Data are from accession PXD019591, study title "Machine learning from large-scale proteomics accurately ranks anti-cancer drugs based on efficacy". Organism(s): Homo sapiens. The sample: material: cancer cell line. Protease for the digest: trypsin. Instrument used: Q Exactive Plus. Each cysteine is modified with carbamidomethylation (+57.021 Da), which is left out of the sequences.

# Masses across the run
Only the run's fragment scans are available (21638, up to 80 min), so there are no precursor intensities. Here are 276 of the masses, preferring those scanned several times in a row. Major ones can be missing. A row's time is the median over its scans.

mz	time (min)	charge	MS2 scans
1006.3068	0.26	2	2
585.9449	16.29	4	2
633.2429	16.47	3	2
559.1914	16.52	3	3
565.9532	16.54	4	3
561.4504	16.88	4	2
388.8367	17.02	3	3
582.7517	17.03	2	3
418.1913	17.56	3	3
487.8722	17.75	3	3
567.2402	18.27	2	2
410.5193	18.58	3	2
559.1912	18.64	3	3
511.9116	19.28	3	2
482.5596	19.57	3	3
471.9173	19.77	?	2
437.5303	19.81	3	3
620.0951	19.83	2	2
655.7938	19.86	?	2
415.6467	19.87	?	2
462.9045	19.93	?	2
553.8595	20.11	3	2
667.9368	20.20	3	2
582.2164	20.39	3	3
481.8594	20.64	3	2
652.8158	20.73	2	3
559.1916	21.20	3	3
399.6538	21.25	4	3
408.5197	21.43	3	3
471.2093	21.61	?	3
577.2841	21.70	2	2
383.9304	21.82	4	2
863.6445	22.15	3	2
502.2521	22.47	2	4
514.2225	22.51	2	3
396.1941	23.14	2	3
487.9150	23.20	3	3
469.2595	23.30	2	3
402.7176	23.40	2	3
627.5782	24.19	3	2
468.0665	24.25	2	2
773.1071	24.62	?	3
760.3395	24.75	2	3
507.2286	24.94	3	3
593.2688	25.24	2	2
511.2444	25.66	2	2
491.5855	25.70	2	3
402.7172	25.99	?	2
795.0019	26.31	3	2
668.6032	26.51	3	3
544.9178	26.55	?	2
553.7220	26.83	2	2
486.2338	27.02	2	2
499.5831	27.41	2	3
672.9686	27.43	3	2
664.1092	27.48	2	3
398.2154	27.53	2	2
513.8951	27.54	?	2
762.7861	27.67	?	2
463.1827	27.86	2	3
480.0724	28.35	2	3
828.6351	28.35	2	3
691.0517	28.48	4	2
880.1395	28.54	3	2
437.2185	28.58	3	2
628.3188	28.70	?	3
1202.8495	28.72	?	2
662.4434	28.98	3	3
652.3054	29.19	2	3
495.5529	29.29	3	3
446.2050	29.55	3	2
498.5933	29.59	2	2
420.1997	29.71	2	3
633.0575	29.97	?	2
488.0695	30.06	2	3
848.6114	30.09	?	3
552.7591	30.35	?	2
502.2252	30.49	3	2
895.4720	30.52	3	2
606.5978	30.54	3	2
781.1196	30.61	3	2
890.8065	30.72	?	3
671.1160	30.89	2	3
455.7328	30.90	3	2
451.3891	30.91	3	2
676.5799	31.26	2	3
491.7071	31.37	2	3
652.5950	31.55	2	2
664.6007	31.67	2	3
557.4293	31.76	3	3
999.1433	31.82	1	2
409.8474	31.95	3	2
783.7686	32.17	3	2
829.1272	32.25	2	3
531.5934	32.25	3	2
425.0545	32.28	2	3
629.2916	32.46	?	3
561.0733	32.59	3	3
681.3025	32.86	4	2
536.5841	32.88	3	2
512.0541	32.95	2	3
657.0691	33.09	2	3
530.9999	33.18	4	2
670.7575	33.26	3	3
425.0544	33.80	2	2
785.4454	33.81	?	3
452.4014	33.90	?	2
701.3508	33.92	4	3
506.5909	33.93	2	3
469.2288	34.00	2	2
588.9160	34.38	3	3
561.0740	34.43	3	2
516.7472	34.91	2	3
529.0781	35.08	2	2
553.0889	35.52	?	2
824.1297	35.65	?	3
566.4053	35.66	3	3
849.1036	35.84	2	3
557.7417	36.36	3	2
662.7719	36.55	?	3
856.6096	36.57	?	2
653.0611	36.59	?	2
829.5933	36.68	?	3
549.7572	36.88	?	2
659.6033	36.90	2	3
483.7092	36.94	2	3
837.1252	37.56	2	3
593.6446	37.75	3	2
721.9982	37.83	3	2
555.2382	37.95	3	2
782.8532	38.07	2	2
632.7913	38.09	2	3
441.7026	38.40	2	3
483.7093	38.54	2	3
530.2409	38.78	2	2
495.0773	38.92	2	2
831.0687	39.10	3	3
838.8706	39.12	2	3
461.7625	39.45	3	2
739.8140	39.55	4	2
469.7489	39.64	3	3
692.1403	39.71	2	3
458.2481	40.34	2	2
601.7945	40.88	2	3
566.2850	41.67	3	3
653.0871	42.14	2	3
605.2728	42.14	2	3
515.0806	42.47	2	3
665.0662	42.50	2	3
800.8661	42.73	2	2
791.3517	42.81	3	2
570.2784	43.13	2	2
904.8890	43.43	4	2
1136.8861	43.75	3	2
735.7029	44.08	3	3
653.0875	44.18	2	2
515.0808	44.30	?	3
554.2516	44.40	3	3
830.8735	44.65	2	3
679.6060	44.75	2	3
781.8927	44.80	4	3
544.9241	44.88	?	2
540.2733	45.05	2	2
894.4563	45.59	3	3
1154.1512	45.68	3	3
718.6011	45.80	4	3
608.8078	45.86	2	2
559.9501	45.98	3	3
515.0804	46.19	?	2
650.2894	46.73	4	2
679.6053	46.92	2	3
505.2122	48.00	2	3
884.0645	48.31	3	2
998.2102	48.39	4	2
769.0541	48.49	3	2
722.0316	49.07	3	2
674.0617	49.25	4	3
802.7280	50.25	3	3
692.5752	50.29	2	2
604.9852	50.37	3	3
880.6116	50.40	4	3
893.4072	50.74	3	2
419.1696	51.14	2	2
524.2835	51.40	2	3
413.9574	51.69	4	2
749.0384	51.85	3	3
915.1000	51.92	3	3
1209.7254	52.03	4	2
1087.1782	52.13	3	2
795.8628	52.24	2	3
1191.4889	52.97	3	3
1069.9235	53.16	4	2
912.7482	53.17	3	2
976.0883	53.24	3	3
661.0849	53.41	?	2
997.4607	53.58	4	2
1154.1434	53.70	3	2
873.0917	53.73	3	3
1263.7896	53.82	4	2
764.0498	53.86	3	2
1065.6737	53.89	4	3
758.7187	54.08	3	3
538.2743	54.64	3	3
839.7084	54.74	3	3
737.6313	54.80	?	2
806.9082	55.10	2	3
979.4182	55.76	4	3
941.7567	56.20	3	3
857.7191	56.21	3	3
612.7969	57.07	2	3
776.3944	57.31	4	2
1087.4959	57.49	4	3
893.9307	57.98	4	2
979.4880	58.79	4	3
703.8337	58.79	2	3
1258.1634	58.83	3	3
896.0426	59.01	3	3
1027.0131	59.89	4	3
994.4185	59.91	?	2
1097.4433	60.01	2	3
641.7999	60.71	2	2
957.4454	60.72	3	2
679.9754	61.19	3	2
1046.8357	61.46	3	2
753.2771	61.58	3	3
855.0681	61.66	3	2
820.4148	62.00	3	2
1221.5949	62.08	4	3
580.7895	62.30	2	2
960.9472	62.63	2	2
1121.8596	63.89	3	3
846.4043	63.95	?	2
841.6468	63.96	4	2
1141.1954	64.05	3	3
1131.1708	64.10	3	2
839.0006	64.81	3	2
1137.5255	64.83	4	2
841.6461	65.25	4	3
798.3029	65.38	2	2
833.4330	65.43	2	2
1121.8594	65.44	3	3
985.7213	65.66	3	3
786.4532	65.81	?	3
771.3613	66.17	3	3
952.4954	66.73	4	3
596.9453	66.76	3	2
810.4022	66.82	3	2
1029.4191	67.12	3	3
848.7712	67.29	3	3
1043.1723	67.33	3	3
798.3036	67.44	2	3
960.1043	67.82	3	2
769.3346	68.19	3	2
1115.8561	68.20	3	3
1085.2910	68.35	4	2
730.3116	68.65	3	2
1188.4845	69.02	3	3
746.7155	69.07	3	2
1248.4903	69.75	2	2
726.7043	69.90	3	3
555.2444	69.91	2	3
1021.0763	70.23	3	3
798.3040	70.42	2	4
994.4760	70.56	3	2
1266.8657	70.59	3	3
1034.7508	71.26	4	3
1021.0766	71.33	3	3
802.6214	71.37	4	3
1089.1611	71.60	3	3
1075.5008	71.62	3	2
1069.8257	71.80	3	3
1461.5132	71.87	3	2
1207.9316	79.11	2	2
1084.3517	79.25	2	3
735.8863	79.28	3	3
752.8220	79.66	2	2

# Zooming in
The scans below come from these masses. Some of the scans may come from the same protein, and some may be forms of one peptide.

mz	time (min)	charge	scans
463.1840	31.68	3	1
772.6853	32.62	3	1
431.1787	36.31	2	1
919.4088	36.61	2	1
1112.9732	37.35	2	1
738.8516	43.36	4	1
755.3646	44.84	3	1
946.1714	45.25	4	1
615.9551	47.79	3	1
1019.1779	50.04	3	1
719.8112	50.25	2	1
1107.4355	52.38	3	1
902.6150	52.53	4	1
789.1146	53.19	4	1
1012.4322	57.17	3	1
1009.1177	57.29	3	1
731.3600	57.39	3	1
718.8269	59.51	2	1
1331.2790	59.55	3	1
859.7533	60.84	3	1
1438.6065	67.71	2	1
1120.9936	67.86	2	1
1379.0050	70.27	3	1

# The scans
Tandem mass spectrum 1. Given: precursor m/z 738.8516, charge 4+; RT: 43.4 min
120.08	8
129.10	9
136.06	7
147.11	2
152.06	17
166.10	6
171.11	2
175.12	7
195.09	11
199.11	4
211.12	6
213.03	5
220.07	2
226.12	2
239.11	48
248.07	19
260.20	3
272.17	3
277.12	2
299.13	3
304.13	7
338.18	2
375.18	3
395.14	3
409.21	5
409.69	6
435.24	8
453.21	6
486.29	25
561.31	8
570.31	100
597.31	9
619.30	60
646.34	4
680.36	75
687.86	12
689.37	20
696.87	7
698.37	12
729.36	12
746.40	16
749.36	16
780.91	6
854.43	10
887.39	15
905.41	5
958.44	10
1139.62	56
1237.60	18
Suggested sequence: KNQTALDALHAQTVSQTAASS[Phospho]PQDAYR - good
Assigned peaks: y1 175.12 | b2-NH3 226.12 | y2 338.18 | y6++ 375.18 | y7-H3PO4++ 409.69 | y8-H3PO4++ 453.21 | b12++ 646.34 | b13-H2O++ 687.86 | b13++ 696.87 | b14++ 746.40 | y6 749.36 | b15-H2O++ 780.91 | y8-H3PO4 905.41

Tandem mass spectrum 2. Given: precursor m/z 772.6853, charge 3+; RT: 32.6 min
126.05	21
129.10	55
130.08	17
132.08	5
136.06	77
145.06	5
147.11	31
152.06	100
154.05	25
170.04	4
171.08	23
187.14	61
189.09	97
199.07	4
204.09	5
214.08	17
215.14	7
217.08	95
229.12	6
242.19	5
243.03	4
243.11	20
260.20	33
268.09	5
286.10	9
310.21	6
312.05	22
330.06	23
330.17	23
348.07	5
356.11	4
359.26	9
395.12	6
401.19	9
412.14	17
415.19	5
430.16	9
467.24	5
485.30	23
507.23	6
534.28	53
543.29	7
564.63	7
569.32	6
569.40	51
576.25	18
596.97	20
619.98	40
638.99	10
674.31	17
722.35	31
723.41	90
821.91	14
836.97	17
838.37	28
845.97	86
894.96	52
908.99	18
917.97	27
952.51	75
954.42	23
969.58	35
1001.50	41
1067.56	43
Suggested sequence: SESGS[Phospho]PSAGGHSKPPHS[Phospho]PLVLK - fair / SES[Phospho]GSPSAGGHSKPPHS[Phospho]PLVLK - speculative
The peaks do not settle the modification site.
Assigned peaks for the first candidate: y1-H2O 129.10 | y1-NH3 130.08 | internal-SG 145.06 | y1 147.11 | a2 189.09 | b2-H2O 199.07 | b2 217.08 | y2-H2O 242.19 | y2 260.20 | b3-H2O 286.10 | internal-PLV 310.21 | y3 359.26 | b5-H3PO4 430.16 | y9-H3PO4++ 485.30 | internal-PSAGGH 507.23 | y9++ 534.28 | y5 569.40 | b13-H3PO4++ 576.25 | y17-H3PO4++ 845.97 | y17++ 894.96 | y9-H3PO4 969.58 | y20-H3PO4++ 1001.50 | y9 1067.56

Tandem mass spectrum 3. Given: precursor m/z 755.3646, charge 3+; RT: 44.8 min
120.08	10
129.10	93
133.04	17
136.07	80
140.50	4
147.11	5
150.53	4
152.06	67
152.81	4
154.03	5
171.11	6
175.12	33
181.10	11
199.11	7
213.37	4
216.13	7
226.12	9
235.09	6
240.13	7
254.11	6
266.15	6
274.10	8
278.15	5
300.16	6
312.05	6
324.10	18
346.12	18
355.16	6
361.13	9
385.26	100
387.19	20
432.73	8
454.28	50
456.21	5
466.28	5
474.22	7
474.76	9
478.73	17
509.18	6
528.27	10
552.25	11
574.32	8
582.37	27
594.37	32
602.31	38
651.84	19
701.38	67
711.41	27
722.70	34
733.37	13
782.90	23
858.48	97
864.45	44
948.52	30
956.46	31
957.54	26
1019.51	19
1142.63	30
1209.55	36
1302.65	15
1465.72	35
Suggested sequence: KSSGEIVYCGQVFEKS[Phospho]PLR - firm
Assigned peaks: immonium F 120.08 | immonium C(cam) 133.04 | y1 175.12 | b2-NH3 199.11 | b2 216.13 | internal-SGE 274.10 | internal-GEI 300.16 | internal-YC 324.10 | internal-CGQ 346.12 | internal-SSGE 361.13 | y3 385.26 | internal-SGEI 387.19 | b8++ 432.73 | y4-H3PO4 454.28 | y7++ 478.73 | y8++ 528.27 | y4 552.25 | a6 574.32 | y5-H3PO4 582.37 | b6 602.31 | y11-H3PO4++ 651.84 | b7 701.38 | y6-H3PO4 711.41 | p-H3PO4+++ 722.70 | y12-H3PO4++ 733.37 | y13-H3PO4++ 782.90 | y7-H3PO4 858.48 | b8 864.45 | y7 956.46 | y8-H3PO4 957.54 | y18-H3PO4++ 1019.51 | y10-H3PO4 1142.63 | b11 1209.55 | y11-H3PO4 1302.65 | y12-H3PO4 1465.72

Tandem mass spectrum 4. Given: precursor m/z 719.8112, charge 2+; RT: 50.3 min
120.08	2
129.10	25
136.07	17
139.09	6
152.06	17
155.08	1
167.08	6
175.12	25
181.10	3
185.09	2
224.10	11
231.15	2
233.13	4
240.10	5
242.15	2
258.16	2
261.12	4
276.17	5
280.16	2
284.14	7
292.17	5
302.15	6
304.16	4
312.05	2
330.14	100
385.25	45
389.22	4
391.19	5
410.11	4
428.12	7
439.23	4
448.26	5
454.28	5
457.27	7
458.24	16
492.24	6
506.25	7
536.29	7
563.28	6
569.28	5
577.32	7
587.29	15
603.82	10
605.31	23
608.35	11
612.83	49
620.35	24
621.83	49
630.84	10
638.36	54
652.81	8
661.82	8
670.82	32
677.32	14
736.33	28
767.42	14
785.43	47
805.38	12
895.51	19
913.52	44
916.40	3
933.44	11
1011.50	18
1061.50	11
Suggested sequence: S[Phospho]PYKFPSS[Phospho]PLR - firm
Assigned peaks: immonium F 120.08 | b2-H3PO4 167.08 | y1 175.12 | internal-PS 185.09 | internal-PY-CO 233.13 | internal-PY 261.12 | internal-KF 276.17 | internal-YK 292.17 | b3-H3PO4 330.14 | y3 385.25 | internal-PYK 389.22 | b3-H2O 410.11 | b3 428.12 | internal-YKF 439.23 | y4-H3PO4 454.28 | y8-H3PO4++ 457.27 | b4-H3PO4 458.24 | y8++ 506.25 | internal-PYKF 536.29 | b5-H3PO4 605.31 | y6-H3PO4 638.36 | p-H3PO4++ 670.82 | y6 736.33 | y7-H3PO4 785.43 | y8-H3PO4 913.52 | y8 1011.50

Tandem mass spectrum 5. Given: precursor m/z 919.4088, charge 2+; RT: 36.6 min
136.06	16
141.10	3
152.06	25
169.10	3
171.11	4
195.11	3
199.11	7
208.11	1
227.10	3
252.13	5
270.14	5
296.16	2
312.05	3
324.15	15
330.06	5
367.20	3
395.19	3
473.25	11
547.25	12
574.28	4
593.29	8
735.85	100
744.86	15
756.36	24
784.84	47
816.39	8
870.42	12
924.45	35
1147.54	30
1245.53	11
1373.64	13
Suggested sequence: TPAPPEPGS[Phospho]PAPGEGPSGR - good
Assigned peaks: internal-PA-CO 141.10 | internal-PA 169.10 | a2 171.11 | internal-PP 195.11 | b2 199.11 | internal-PE 227.10 | b3-H2O 252.13 | b3 270.14 | internal-PPE 324.15 | b4 367.20 | internal-APPE 395.19 | y5 473.25 | y13-H3PO4++ 574.28 | b6 593.29 | y16-H3PO4++ 735.85 | y8 756.36 | y16++ 784.84 | b9-H3PO4 816.39 | p-H3PO4++ 870.42 | y10 924.45 | y13-H3PO4 1147.54 | y13 1245.53 | y15-H3PO4 1373.64

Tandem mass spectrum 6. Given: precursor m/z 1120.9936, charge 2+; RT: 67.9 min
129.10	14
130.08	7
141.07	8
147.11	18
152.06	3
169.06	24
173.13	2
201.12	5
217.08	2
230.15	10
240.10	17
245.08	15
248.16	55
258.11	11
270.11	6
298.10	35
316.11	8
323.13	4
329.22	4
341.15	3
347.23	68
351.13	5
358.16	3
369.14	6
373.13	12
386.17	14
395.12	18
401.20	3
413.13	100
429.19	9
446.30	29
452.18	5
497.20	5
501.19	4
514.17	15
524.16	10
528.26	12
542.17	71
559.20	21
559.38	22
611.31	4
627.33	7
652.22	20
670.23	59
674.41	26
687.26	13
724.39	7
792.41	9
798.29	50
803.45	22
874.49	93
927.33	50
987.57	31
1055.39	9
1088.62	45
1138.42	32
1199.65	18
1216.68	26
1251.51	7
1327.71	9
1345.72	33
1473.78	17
Suggested sequence: [Acetyl]-S[Phospho]GEDEQQEQTIAEDLVVTK - firm
Assigned peaks: y1-H2O 129.10 | y1-NH3 130.08 | y1 147.11 | b2-H3PO4 169.06 | internal-VT-CO 173.13 | internal-VT 201.12 | internal-ED-CO 217.08 | y2-H2O 230.15 | internal-EQ-H2O 240.10 | internal-ED 245.08 | y2 248.16 | internal-EQ 258.11 | b3-H3PO4 298.10 | internal-AED 316.11 | y3-H2O 329.22 | y3 347.23 | internal-EDL 358.16 | internal-DEQ 373.13 | internal-EQQ 386.17 | b4-H3PO4 413.13 | internal-IAED 429.19 | y4 446.30 | internal-DEQQ 501.19 | b5-H3PO4 542.17 | y5 559.38 | b6-H3PO4 670.23 | y6 674.41 | y14-H2O++ 792.41 | b7-H3PO4 798.29 | y7 803.45 | y8 874.49 | b8-H3PO4 927.33 | y9 987.57 | b9-H3PO4 1055.39 | y10 1088.62 | y11-NH3 1199.65 | y11 1216.68 | y12-H2O 1327.71 | y12 1345.72 | y13 1473.78

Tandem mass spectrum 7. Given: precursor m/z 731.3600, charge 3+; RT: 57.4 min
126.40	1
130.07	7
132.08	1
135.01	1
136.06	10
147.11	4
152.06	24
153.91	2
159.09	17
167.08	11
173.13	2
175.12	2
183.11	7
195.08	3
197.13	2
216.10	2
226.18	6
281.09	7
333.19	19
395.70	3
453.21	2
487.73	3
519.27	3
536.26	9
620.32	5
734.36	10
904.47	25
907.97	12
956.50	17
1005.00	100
Suggested sequence: IS[Phospho]PGQRPGQSSLGLNTWWK - good
Assigned peaks: y1 147.11 | immonium W 159.09 | b2-H3PO4 183.11 | b2 281.09 | y2 333.19 | y3 519.27 | y4 620.32 | y5 734.36 | y7 904.47 | y16++ 907.97 | y17++ 956.50

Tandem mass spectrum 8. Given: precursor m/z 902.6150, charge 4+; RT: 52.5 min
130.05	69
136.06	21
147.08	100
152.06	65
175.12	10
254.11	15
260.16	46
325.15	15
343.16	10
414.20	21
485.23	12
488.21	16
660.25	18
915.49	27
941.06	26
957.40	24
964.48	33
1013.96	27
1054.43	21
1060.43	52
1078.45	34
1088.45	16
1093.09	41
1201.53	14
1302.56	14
Suggested sequence: TRDDGDEEGLLTHSEEELEHS[Phospho]QDTDADDGALQ - tentative / TRDDGDEEGLLTHSEEELEHSQDT[Phospho]DADDGALQ - speculative
The peaks do not settle the modification site.
Assigned peaks for the first candidate: y1-NH3 130.05 | y1 147.08 | y2 260.16 | y5-H2O 485.23 | b4 488.21 | b6 660.25 | b17++ 957.40 | b19++ 1078.45 | b10 1088.45 | b29+++ 1093.09 | b11 1201.53 | b12 1302.56

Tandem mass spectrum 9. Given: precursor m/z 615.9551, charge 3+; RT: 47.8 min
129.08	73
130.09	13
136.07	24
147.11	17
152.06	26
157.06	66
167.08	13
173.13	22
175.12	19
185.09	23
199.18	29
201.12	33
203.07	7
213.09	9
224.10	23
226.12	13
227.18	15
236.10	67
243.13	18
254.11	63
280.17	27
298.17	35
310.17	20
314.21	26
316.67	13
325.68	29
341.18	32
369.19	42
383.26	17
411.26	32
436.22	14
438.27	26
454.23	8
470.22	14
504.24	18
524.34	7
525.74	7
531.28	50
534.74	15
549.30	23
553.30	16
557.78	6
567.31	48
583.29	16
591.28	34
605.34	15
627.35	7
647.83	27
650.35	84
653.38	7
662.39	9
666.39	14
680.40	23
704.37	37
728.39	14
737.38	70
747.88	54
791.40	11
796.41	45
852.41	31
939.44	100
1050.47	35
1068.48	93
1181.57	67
Suggested sequence: SS[Phospho]PSLLIESDSPDKYK - fair / S[Phospho]SPSLLIESDSPDKYK - speculative
The peaks do not settle the modification site.
Assigned peaks for the first candidate: y1-NH3 130.09 | y1 147.11 | internal-PS-H2O 167.08 | internal-SL-CO 173.13 | internal-PS 185.09 | internal-LL-CO 199.18 | internal-SL 201.12 | internal-SD 203.07 | internal-PD 213.09 | internal-LL 227.18 | internal-IE 243.13 | b3-H3PO4 254.11 | internal-PSL-H2O 280.17 | internal-PSL 298.17 | y2 310.17 | internal-SLL 314.21 | y5-H2O++ 316.67 | y5++ 325.68 | internal-PDK 341.18 | y6++ 369.19 | internal-PSLL 411.26 | y3 438.27 | b5-H3PO4 454.23 | y8++ 470.22 | internal-PSLLI 524.34 | y9-H2O++ 525.74 | y14+++ 531.28 | y9++ 534.74 | y4 553.30 | b6-H3PO4 567.31 | p-H3PO4+++ 583.29 | y10++ 591.28 | y11++ 647.83 | y5 650.35 | internal-PSLLIE 653.38 | b7-H3PO4 680.40 | y12++ 704.37 | y6 737.38 | y13++ 747.88 | y14++ 796.41 | y7 852.41 | y8 939.44 | y9-H2O 1050.47 | y9 1068.48 | y10 1181.57

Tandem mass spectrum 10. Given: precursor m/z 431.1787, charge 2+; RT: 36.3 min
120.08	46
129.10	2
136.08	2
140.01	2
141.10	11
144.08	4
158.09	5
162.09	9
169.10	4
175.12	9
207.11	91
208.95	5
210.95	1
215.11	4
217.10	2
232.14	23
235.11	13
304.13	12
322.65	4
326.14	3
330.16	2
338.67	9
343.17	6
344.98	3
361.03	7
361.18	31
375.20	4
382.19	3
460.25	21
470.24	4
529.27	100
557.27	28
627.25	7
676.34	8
Suggested sequence: SFS[Phospho]VEGR - firm
Assigned peaks: immonium F 120.08 | y1-NH3 158.09 | y1 175.12 | a2 207.11 | y2-NH3 215.11 | b2-H2O 217.10 | y2 232.14 | b2 235.11 | b3-H3PO4 304.13 | y6-H3PO4++ 338.67 | y3-H2O 343.17 | y3 361.18 | p-H3PO4++ 382.19 | y4 460.25 | y5-H3PO4 529.27 | y5 627.25 | y6-H3PO4 676.34

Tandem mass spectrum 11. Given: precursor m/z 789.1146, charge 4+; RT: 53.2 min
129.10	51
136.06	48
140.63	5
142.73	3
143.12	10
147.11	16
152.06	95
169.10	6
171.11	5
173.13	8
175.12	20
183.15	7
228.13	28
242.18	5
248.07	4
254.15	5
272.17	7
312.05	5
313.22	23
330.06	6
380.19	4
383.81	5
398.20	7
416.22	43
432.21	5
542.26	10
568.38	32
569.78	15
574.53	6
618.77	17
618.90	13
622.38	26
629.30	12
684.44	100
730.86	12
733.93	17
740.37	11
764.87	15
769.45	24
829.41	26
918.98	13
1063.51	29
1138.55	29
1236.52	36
Suggested sequence: KSKDEEEDEES[Phospho]DDADDTPILKPVSLLR - fair / KS[Phospho]KDEEEDEESDDADDTPILKPVSLLR - speculative
The peaks do not settle the modification site.
Assigned peaks for the first candidate: y1 175.12 | y10++ 568.38 | y6 684.44 | y13++ 733.93 | y14++ 769.45 | y17-H3PO4++ 918.98

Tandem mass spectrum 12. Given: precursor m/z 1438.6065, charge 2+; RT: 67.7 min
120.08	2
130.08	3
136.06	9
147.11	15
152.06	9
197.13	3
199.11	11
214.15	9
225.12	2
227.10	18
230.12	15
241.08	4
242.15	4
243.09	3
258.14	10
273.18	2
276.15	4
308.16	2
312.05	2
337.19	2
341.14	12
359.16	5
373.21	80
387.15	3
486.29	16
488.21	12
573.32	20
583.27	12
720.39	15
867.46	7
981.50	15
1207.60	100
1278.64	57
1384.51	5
Suggested sequence: QITQEEDDS[Phospho]DEEVAPENFFSLPEK - fair / QIT[Phospho]QEEDDSDEEVAPENFFSLPEK - speculative
The peaks do not settle the modification site.
Assigned peaks for the first candidate: immonium F 120.08 | y1-NH3 130.08 | y1 147.11 | internal-PE-CO 199.11 | a2 214.15 | b2-NH3 225.12 | internal-PE 227.10 | b2 242.15 | y2 276.15 | internal-PEN 341.14 | internal-TQE 359.16 | y3 373.21 | internal-QEE 387.15 | y4 486.29 | internal-PENF 488.21 | y5 573.32 | b5-NH3 583.27 | y6 720.39 | y7 867.46 | y8 981.50 | y10 1207.60 | y11 1278.64

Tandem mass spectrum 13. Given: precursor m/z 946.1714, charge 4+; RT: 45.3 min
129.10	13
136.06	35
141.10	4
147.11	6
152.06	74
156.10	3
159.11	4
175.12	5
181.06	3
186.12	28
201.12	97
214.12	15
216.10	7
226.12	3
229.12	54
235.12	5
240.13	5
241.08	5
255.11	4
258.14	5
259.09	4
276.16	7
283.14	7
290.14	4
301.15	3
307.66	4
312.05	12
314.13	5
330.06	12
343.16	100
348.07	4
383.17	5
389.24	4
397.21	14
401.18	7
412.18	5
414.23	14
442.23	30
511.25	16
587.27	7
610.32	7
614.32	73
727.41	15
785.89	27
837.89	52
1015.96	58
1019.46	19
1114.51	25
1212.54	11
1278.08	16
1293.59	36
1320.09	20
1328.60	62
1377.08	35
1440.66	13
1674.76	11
Suggested sequence: DINVSVGSQQPDTKDS[Phospho]PVCPHFTTNGNENSSIEK - fair / DINVSVGSQQPDT[Phospho]KDSPVCPHFTTNGNENSSIEK - speculative
The peaks do not settle the modification site.
Assigned peaks for the first candidate: y1-H2O 129.10 | y1 147.11 | internal-NV-CO 186.12 | a2 201.12 | internal-NV 214.12 | internal-SQ 216.10 | internal-QP 226.12 | b2 229.12 | internal-PH 235.12 | y2-H2O 258.14 | y2 276.16 | internal-PDT 314.13 | b3 343.16 | y3 389.24 | internal-GSQQ 401.18 | a4 414.23 | b4 442.23 | b5-H2O 511.25 | b6-H2O 610.32 | y15++ 837.89 | y18++ 1015.96 | b33+++ 1212.54 | y12 1293.59 | y24-H3PO4++ 1328.60 | y13 1440.66 | y15 1674.76

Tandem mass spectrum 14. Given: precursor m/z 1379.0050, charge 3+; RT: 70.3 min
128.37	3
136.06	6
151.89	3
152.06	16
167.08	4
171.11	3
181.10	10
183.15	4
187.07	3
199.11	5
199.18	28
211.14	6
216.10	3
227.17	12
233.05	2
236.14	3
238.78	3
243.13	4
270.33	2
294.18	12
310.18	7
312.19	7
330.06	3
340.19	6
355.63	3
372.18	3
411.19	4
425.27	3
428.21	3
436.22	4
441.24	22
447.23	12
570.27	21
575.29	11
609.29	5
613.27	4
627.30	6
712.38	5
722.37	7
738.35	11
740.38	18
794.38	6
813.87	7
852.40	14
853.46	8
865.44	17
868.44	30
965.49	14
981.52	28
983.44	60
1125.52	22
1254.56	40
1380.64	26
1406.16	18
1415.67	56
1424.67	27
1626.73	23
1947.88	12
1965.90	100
Suggested sequence: IIPTLEEGLQLPS[Phospho]PTATSQLPLESDAVECLNYQHYK - tentative / IIPTLEEGLQLPSPTATS[Phospho]QLPLESDAVECLNYQHYK - speculative / IIPTLEEGLQLPSPTAT[Phospho]SQLPLESDAVECLNYQHYK - speculative / IIPTLEEGLQLPSPT[Phospho]ATSQLPLESDAVECLNYQHYK - speculative
The peaks do not settle the modification site.
Assigned peaks for the first candidate: internal-GL 171.11 | internal-PT-H2O 181.10 | internal-IP-CO 183.15 | internal-EG 187.07 | internal-PT 199.11 | a2 199.18 | internal-IP 211.14 | internal-SQ 216.10 | b2 227.17 | internal-LE 243.13 | internal-IPT-H2O 294.18 | y2 310.18 | internal-IPT 312.19 | internal-PLE 340.19 | internal-LEE 372.18 | b4 425.27 | internal-EGLQ 428.21 | internal-PTLE 441.24 | y3 447.23 | internal-PTLEE 570.27 | y4 575.29 | internal-PTLEEG 627.30 | y5 738.35 | y13++ 813.87 | y6 852.40 | b8 853.46 | y7 965.49 | y16++ 983.44 | y8 1125.52 | y9 1254.56 | y25-H3PO4++ 1415.67 | y11 1424.67 | y13 1626.73 | y16-H2O 1947.88 | y16 1965.90

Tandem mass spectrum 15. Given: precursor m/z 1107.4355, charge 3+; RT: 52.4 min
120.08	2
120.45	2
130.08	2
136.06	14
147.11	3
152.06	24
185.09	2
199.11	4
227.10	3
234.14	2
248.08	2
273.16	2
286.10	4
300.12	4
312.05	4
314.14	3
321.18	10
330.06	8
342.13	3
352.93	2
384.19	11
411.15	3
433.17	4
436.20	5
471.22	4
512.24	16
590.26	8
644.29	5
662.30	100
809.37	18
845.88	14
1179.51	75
Suggested sequence: TDSFSSMTSDSDTTS[Phospho]PTGQQPSDAFPEDSSK - speculative / TDS[Phospho]FSSMTSDSDTTSPTGQQPSDAFPEDSSK - speculative / TDSFSS[Phospho]MTSDSDTTSPTGQQPSDAFPEDSSK - speculative / TDSFSSMTS[Phospho]DSDTTSPTGQQPSDAFPEDSSK - speculative
The peaks do not settle the modification site.
Assigned peaks for the first candidate: immonium F 120.08 | y1-NH3 130.08 | y1 147.11 | internal-PS 185.09 | internal-PT 199.11 | internal-PE 227.10 | y2 234.14 | b3-H2O 286.10 | internal-PSD 300.12 | internal-GQQ 314.14 | y3 321.18 | internal-PED 342.13 | internal-PTGQ 384.19 | b4-H2O 433.17 | y4 436.20 | internal-PTGQQ 512.24 | y11++ 590.26 | y6-H2O 644.29 | y6 662.30 | y7 809.37 | y16++ 845.88 | y11 1179.51

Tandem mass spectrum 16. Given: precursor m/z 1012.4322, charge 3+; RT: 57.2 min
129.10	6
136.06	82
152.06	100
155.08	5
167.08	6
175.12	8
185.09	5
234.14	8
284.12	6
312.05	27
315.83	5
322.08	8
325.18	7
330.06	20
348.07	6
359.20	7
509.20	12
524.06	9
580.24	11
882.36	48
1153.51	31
Suggested sequence: TSTYDNVPSLPGS[Phospho]PGEEASALSSQACDSK - speculative / TSTYDNVPS[Phospho]LPGSPGEEASALSSQACDSK - speculative / TS[Phospho]TYDNVPSLPGSPGEEASALSSQACDSK - speculative / TSTY[Phospho]DNVPSLPGSPGEEASALSSQACDSK - speculative
The peaks do not settle the modification site.
Assigned peaks for the first candidate: y1-H2O 129.10 | y2 234.14 | internal-PGE 284.12 | internal-PGS[Phospho] 322.08 | y4 509.20 | y5 580.24 | y8 882.36 | y11 1153.51

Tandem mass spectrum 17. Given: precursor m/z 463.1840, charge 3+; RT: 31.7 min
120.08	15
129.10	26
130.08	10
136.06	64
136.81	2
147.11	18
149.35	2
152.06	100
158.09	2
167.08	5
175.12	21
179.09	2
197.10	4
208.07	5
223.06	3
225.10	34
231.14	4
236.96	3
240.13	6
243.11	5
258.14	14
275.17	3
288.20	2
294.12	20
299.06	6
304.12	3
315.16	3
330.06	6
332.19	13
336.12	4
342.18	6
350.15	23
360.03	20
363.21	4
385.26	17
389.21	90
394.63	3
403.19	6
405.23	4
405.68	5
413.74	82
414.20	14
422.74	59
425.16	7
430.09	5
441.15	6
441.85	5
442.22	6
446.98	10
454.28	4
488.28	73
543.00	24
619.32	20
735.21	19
Suggested sequence: SHS[Phospho]M[Oxidation]ETMVGGQK - fair / SHS[Phospho]METM[Oxidation]VGGQK - speculative / SHSM[Oxidation]ET[Phospho]MVGGQK - speculative
The peaks do not settle the modification site.
Assigned peaks for the first candidate: y1-H2O 129.10 | y1 147.11 | a2 197.10 | b2 225.10 | internal-GGQ 243.11 | y2-NH3 258.14 | y2 275.17 | b3-H3PO4 294.12 | y3-NH3 315.16 | y3 332.19 | b6-H3PO4++ 336.12 | internal-VGGQ 342.18 | y4 389.21 | b4-H3PO4 441.15 | p-CH4SO+++ 441.85 | y5 488.28 | y6 619.32

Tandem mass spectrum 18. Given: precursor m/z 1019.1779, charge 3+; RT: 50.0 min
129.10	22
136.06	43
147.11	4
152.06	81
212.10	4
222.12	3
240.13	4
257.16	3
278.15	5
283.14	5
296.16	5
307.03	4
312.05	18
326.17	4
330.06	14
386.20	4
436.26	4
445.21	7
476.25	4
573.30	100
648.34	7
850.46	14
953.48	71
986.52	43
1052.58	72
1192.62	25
Suggested sequence: KQELANSSDATLPDRPLS[Phospho]PPLTAPPTMK - good
Assigned peaks: y1-H2O 129.10 | y1 147.11 | b2-NH3 240.13 | b2 257.16 | y2 278.15 | internal-PPT 296.16 | internal-LPD 326.17 | b3 386.20 | y4 476.25 | y5 573.30 | y16-H3PO4++ 850.46 | b18-H3PO4++ 953.48 | p-H3PO4+++ 986.52 | y10 1052.58

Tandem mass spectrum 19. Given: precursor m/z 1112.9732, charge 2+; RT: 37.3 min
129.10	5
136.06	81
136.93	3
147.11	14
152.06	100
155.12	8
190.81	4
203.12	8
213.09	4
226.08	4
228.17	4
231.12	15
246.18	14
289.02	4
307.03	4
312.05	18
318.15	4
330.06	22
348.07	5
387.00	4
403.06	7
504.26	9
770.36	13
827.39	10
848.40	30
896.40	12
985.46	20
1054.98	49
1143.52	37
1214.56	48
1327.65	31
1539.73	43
Suggested sequence: VMSS[Phospho]SNPDLAGTHSAADEEVK - tentative / VMSSS[Phospho]NPDLAGTHSAADEEVK - speculative / VMS[Phospho]SSNPDLAGTHSAADEEVK - speculative
The peaks do not settle the modification site.
Assigned peaks for the first candidate: y1-H2O 129.10 | y1 147.11 | a2 203.12 | internal-PD 213.09 | y2-H2O 228.17 | b2 231.12 | y2 246.18 | b3 318.15 | y4 504.26 | y15++ 770.36 | y16++ 827.39 | y8 848.40 | y9 985.46 | y11 1143.52 | y12 1214.56 | y13 1327.65 | y15 1539.73

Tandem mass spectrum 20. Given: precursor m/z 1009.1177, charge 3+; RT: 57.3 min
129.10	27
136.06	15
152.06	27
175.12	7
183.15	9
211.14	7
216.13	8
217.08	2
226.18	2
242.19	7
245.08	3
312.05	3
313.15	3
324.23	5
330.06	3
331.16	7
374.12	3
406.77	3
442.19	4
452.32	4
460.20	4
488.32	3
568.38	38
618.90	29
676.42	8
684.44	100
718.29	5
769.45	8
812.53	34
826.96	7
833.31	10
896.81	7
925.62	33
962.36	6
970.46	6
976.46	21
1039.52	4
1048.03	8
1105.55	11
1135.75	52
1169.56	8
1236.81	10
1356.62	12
Suggested sequence: SKDEEEDEES[Phospho]DDADDTPILKPVSLLR - firm
Assigned peaks: y1 175.12 | internal-PI-CO 183.15 | internal-PI 211.14 | b2 216.13 | internal-DT 217.08 | internal-LK 242.19 | internal-DE 245.08 | b3-H2O 313.15 | internal-PIL 324.23 | b3 331.16 | internal-DEE 374.12 | y7++ 406.77 | b4-H2O 442.19 | internal-PILK 452.32 | b4 460.20 | y4 488.32 | y10++ 568.38 | y11++ 618.90 | y12++ 676.42 | y6 684.44 | b6 718.29 | y14++ 769.45 | y7 812.53 | y15++ 826.96 | b7 833.31 | b16-H3PO4++ 896.81 | y8 925.62 | b8 962.36 | p-H3PO4+++ 976.46 | y19-H3PO4++ 1048.03 | y20-H3PO4++ 1105.55 | y10 1135.75 | y11 1236.81 | y24-H3PO4++ 1356.62

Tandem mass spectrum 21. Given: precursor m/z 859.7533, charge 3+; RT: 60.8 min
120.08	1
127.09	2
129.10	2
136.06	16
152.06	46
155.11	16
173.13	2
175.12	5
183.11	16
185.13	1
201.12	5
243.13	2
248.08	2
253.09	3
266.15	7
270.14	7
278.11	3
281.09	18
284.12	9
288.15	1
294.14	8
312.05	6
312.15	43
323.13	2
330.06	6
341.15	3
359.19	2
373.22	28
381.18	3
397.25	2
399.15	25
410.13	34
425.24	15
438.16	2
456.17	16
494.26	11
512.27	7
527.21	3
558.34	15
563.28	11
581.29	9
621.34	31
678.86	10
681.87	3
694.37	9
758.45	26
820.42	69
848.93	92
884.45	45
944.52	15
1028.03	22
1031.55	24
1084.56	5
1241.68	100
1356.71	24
Suggested sequence: S[Phospho]LELSSLAGPGEDPLSADSLGKPTR - firm
Assigned peaks: internal-LS-CO 173.13 | y1 175.12 | b2-H3PO4 183.11 | internal-LA 185.13 | internal-LS 201.12 | internal-LE 243.13 | a2 253.09 | internal-LSS-H2O 270.14 | b2 281.09 | internal-PGE 284.12 | internal-LSS 288.15 | b3-H3PO4 312.15 | internal-GPGE 341.15 | internal-SSLA 359.19 | y3 373.22 | internal-PGED 399.15 | b3 410.13 | b4-H3PO4 425.24 | b5-H3PO4 512.27 | y5 558.34 | y12++ 621.34 | y13++ 678.86 | y7 758.45 | y16++ 820.42 | y17++ 848.93 | y18++ 884.45 | y9 944.52 | y21++ 1028.03 | y10 1031.55 | y22++ 1084.56 | y12 1241.68 | y13 1356.71

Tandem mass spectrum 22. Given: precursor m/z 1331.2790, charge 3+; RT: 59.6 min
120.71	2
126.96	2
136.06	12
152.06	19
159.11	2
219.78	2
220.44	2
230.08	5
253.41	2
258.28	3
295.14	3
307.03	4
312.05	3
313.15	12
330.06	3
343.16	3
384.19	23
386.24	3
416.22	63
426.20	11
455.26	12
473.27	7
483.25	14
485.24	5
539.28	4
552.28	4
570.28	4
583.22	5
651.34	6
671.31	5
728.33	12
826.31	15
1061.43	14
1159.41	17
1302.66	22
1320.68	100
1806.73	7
Suggested sequence: KSAVSPSTFNTSIPTNAVSVVSSVDSAQASDMGGES[Phospho]PGSR - tentative
Assigned peaks: internal-PTN-H2O 295.14 | internal-PTN 313.15 | internal-PTNA 384.19 | b4 386.24 | y4 416.22 | b5-H2O 455.26 | b5 473.27 | internal-PTNAV 483.25 | y5-H3PO4 485.24 | b11-NH3++ 552.28 | y5 583.22 | y7-H3PO4 671.31 | y8-H3PO4 728.33 | y8 826.31 | y11-H3PO4 1061.43 | y11 1159.41 | b13-H2O 1302.66 | b13 1320.68 | y19-H3PO4 1806.73

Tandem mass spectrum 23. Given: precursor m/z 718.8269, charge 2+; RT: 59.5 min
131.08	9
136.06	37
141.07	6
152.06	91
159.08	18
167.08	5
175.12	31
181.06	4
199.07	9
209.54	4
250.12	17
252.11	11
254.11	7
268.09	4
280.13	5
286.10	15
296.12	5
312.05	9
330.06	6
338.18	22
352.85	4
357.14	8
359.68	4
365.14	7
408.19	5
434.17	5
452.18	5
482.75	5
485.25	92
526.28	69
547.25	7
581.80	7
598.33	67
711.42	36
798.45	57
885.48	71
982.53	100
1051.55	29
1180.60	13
Suggested sequence: ASES[Phospho]PSSLIFYR - firm
Assigned peaks: a2 131.08 | b2-H2O 141.07 | b2 159.08 | y1 175.12 | y2 338.18 | b4-H3PO4 357.14 | y3 485.25 | y9-H3PO4++ 526.28 | y4 598.33 | y5 711.42 | y6 798.45 | y7 885.48 | y8 982.53 | y9-H3PO4 1051.55 | y10-H3PO4 1180.60

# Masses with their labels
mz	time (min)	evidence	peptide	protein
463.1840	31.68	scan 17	SHS[Phospho]M[Oxidation]ETMVGGQK (site uncertain)	RAP1GAP2
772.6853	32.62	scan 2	SESGS[Phospho]PSAGGHSKPPHS[Phospho]PLVLK (site uncertain)	MYC
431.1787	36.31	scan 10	SFS[Phospho]VEGR	FGD5
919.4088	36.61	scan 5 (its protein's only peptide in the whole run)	TPAPPEPGS[Phospho]PAPGEGPSGR	TFPT (rests on one peptide)
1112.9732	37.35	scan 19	VMSS[Phospho]SNPDLAGTHSAADEEVK (site uncertain)	DOCK8
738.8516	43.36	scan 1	KNQTALDALHAQTVSQTAASS[Phospho]PQDAYR	DOT1L
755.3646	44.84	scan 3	KSSGEIVYCGQVFEKS[Phospho]PLR	RPL18A
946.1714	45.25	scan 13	DINVSVGSQQPDTKDS[Phospho]PVCPHFTTNGNENSSIEK (site uncertain)	LRBA
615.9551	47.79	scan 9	SS[Phospho]PSLLIESDSPDKYK (site uncertain)	FGD5
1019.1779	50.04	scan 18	KQELANSSDATLPDRPLS[Phospho]PPLTAPPTMK	RAP1GAP2
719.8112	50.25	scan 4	S[Phospho]PYKFPSS[Phospho]PLR	RB1
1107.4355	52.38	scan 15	TDSFSSMTSDSDTTS[Phospho]PTGQQPSDAFPEDSSK (only a guess)	ARHGAP25, if the peptide is right
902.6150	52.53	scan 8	TRDDGDEEGLLTHSEEELEHS[Phospho]QDTDADDGALQ (site uncertain)	RALY
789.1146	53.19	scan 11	KSKDEEEDEES[Phospho]DDADDTPILKPVSLLR (site uncertain)	KAT6A
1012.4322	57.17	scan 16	TSTYDNVPSLPGS[Phospho]PGEEASALSSQACDSK (only a guess)	ARHGAP25, if the peptide is right
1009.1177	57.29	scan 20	SKDEEEDEES[Phospho]DDADDTPILKPVSLLR	KAT6A
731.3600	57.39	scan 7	IS[Phospho]PGQRPGQSSLGLNTWWK	SHROOM4
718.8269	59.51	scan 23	ASES[Phospho]PSSLIFYR	FGD5
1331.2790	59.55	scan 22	KSAVSPSTFNTSIPTNAVSVVSSVDSAQASDMGGES[Phospho]PGSR (uncertain)	LRBA, if the peptide is right
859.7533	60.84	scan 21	S[Phospho]LELSSLAGPGEDPLSADSLGKPTR	MTMR3
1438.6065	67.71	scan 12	QITQEEDDS[Phospho]DEEVAPENFFSLPEK (site uncertain)	PRCC
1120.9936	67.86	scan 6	[Acetyl]-S[Phospho]GEDEQQEQTIAEDLVVTK	PA2G4
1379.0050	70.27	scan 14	IIPTLEEGLQLPS[Phospho]PTATSQLPLESDAVECLNYQHYK (site uncertain)	HNRNPK

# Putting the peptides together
- Scans 9, 10 and 23: 3 peptides of FYVE, RhoGEF and PH domain-containing protein 5 (FGD5, Q6ZNL6). These scans cover residues 550-556, 632-647 and 715-726 of its 1462 residues.
- Scans 11 and 20: 2 peptides of Histone acetyltransferase KAT6A (KAT6A, Q92794). These scans cover residues 1103-1129 of its 2004 residues.
- Scans 17 and 18: 2 peptides of Rap1 GTPase-activating protein 2 (RAP1GAP2, Q684P5). These scans cover residues 28-55 and 505-516 of its 730 residues.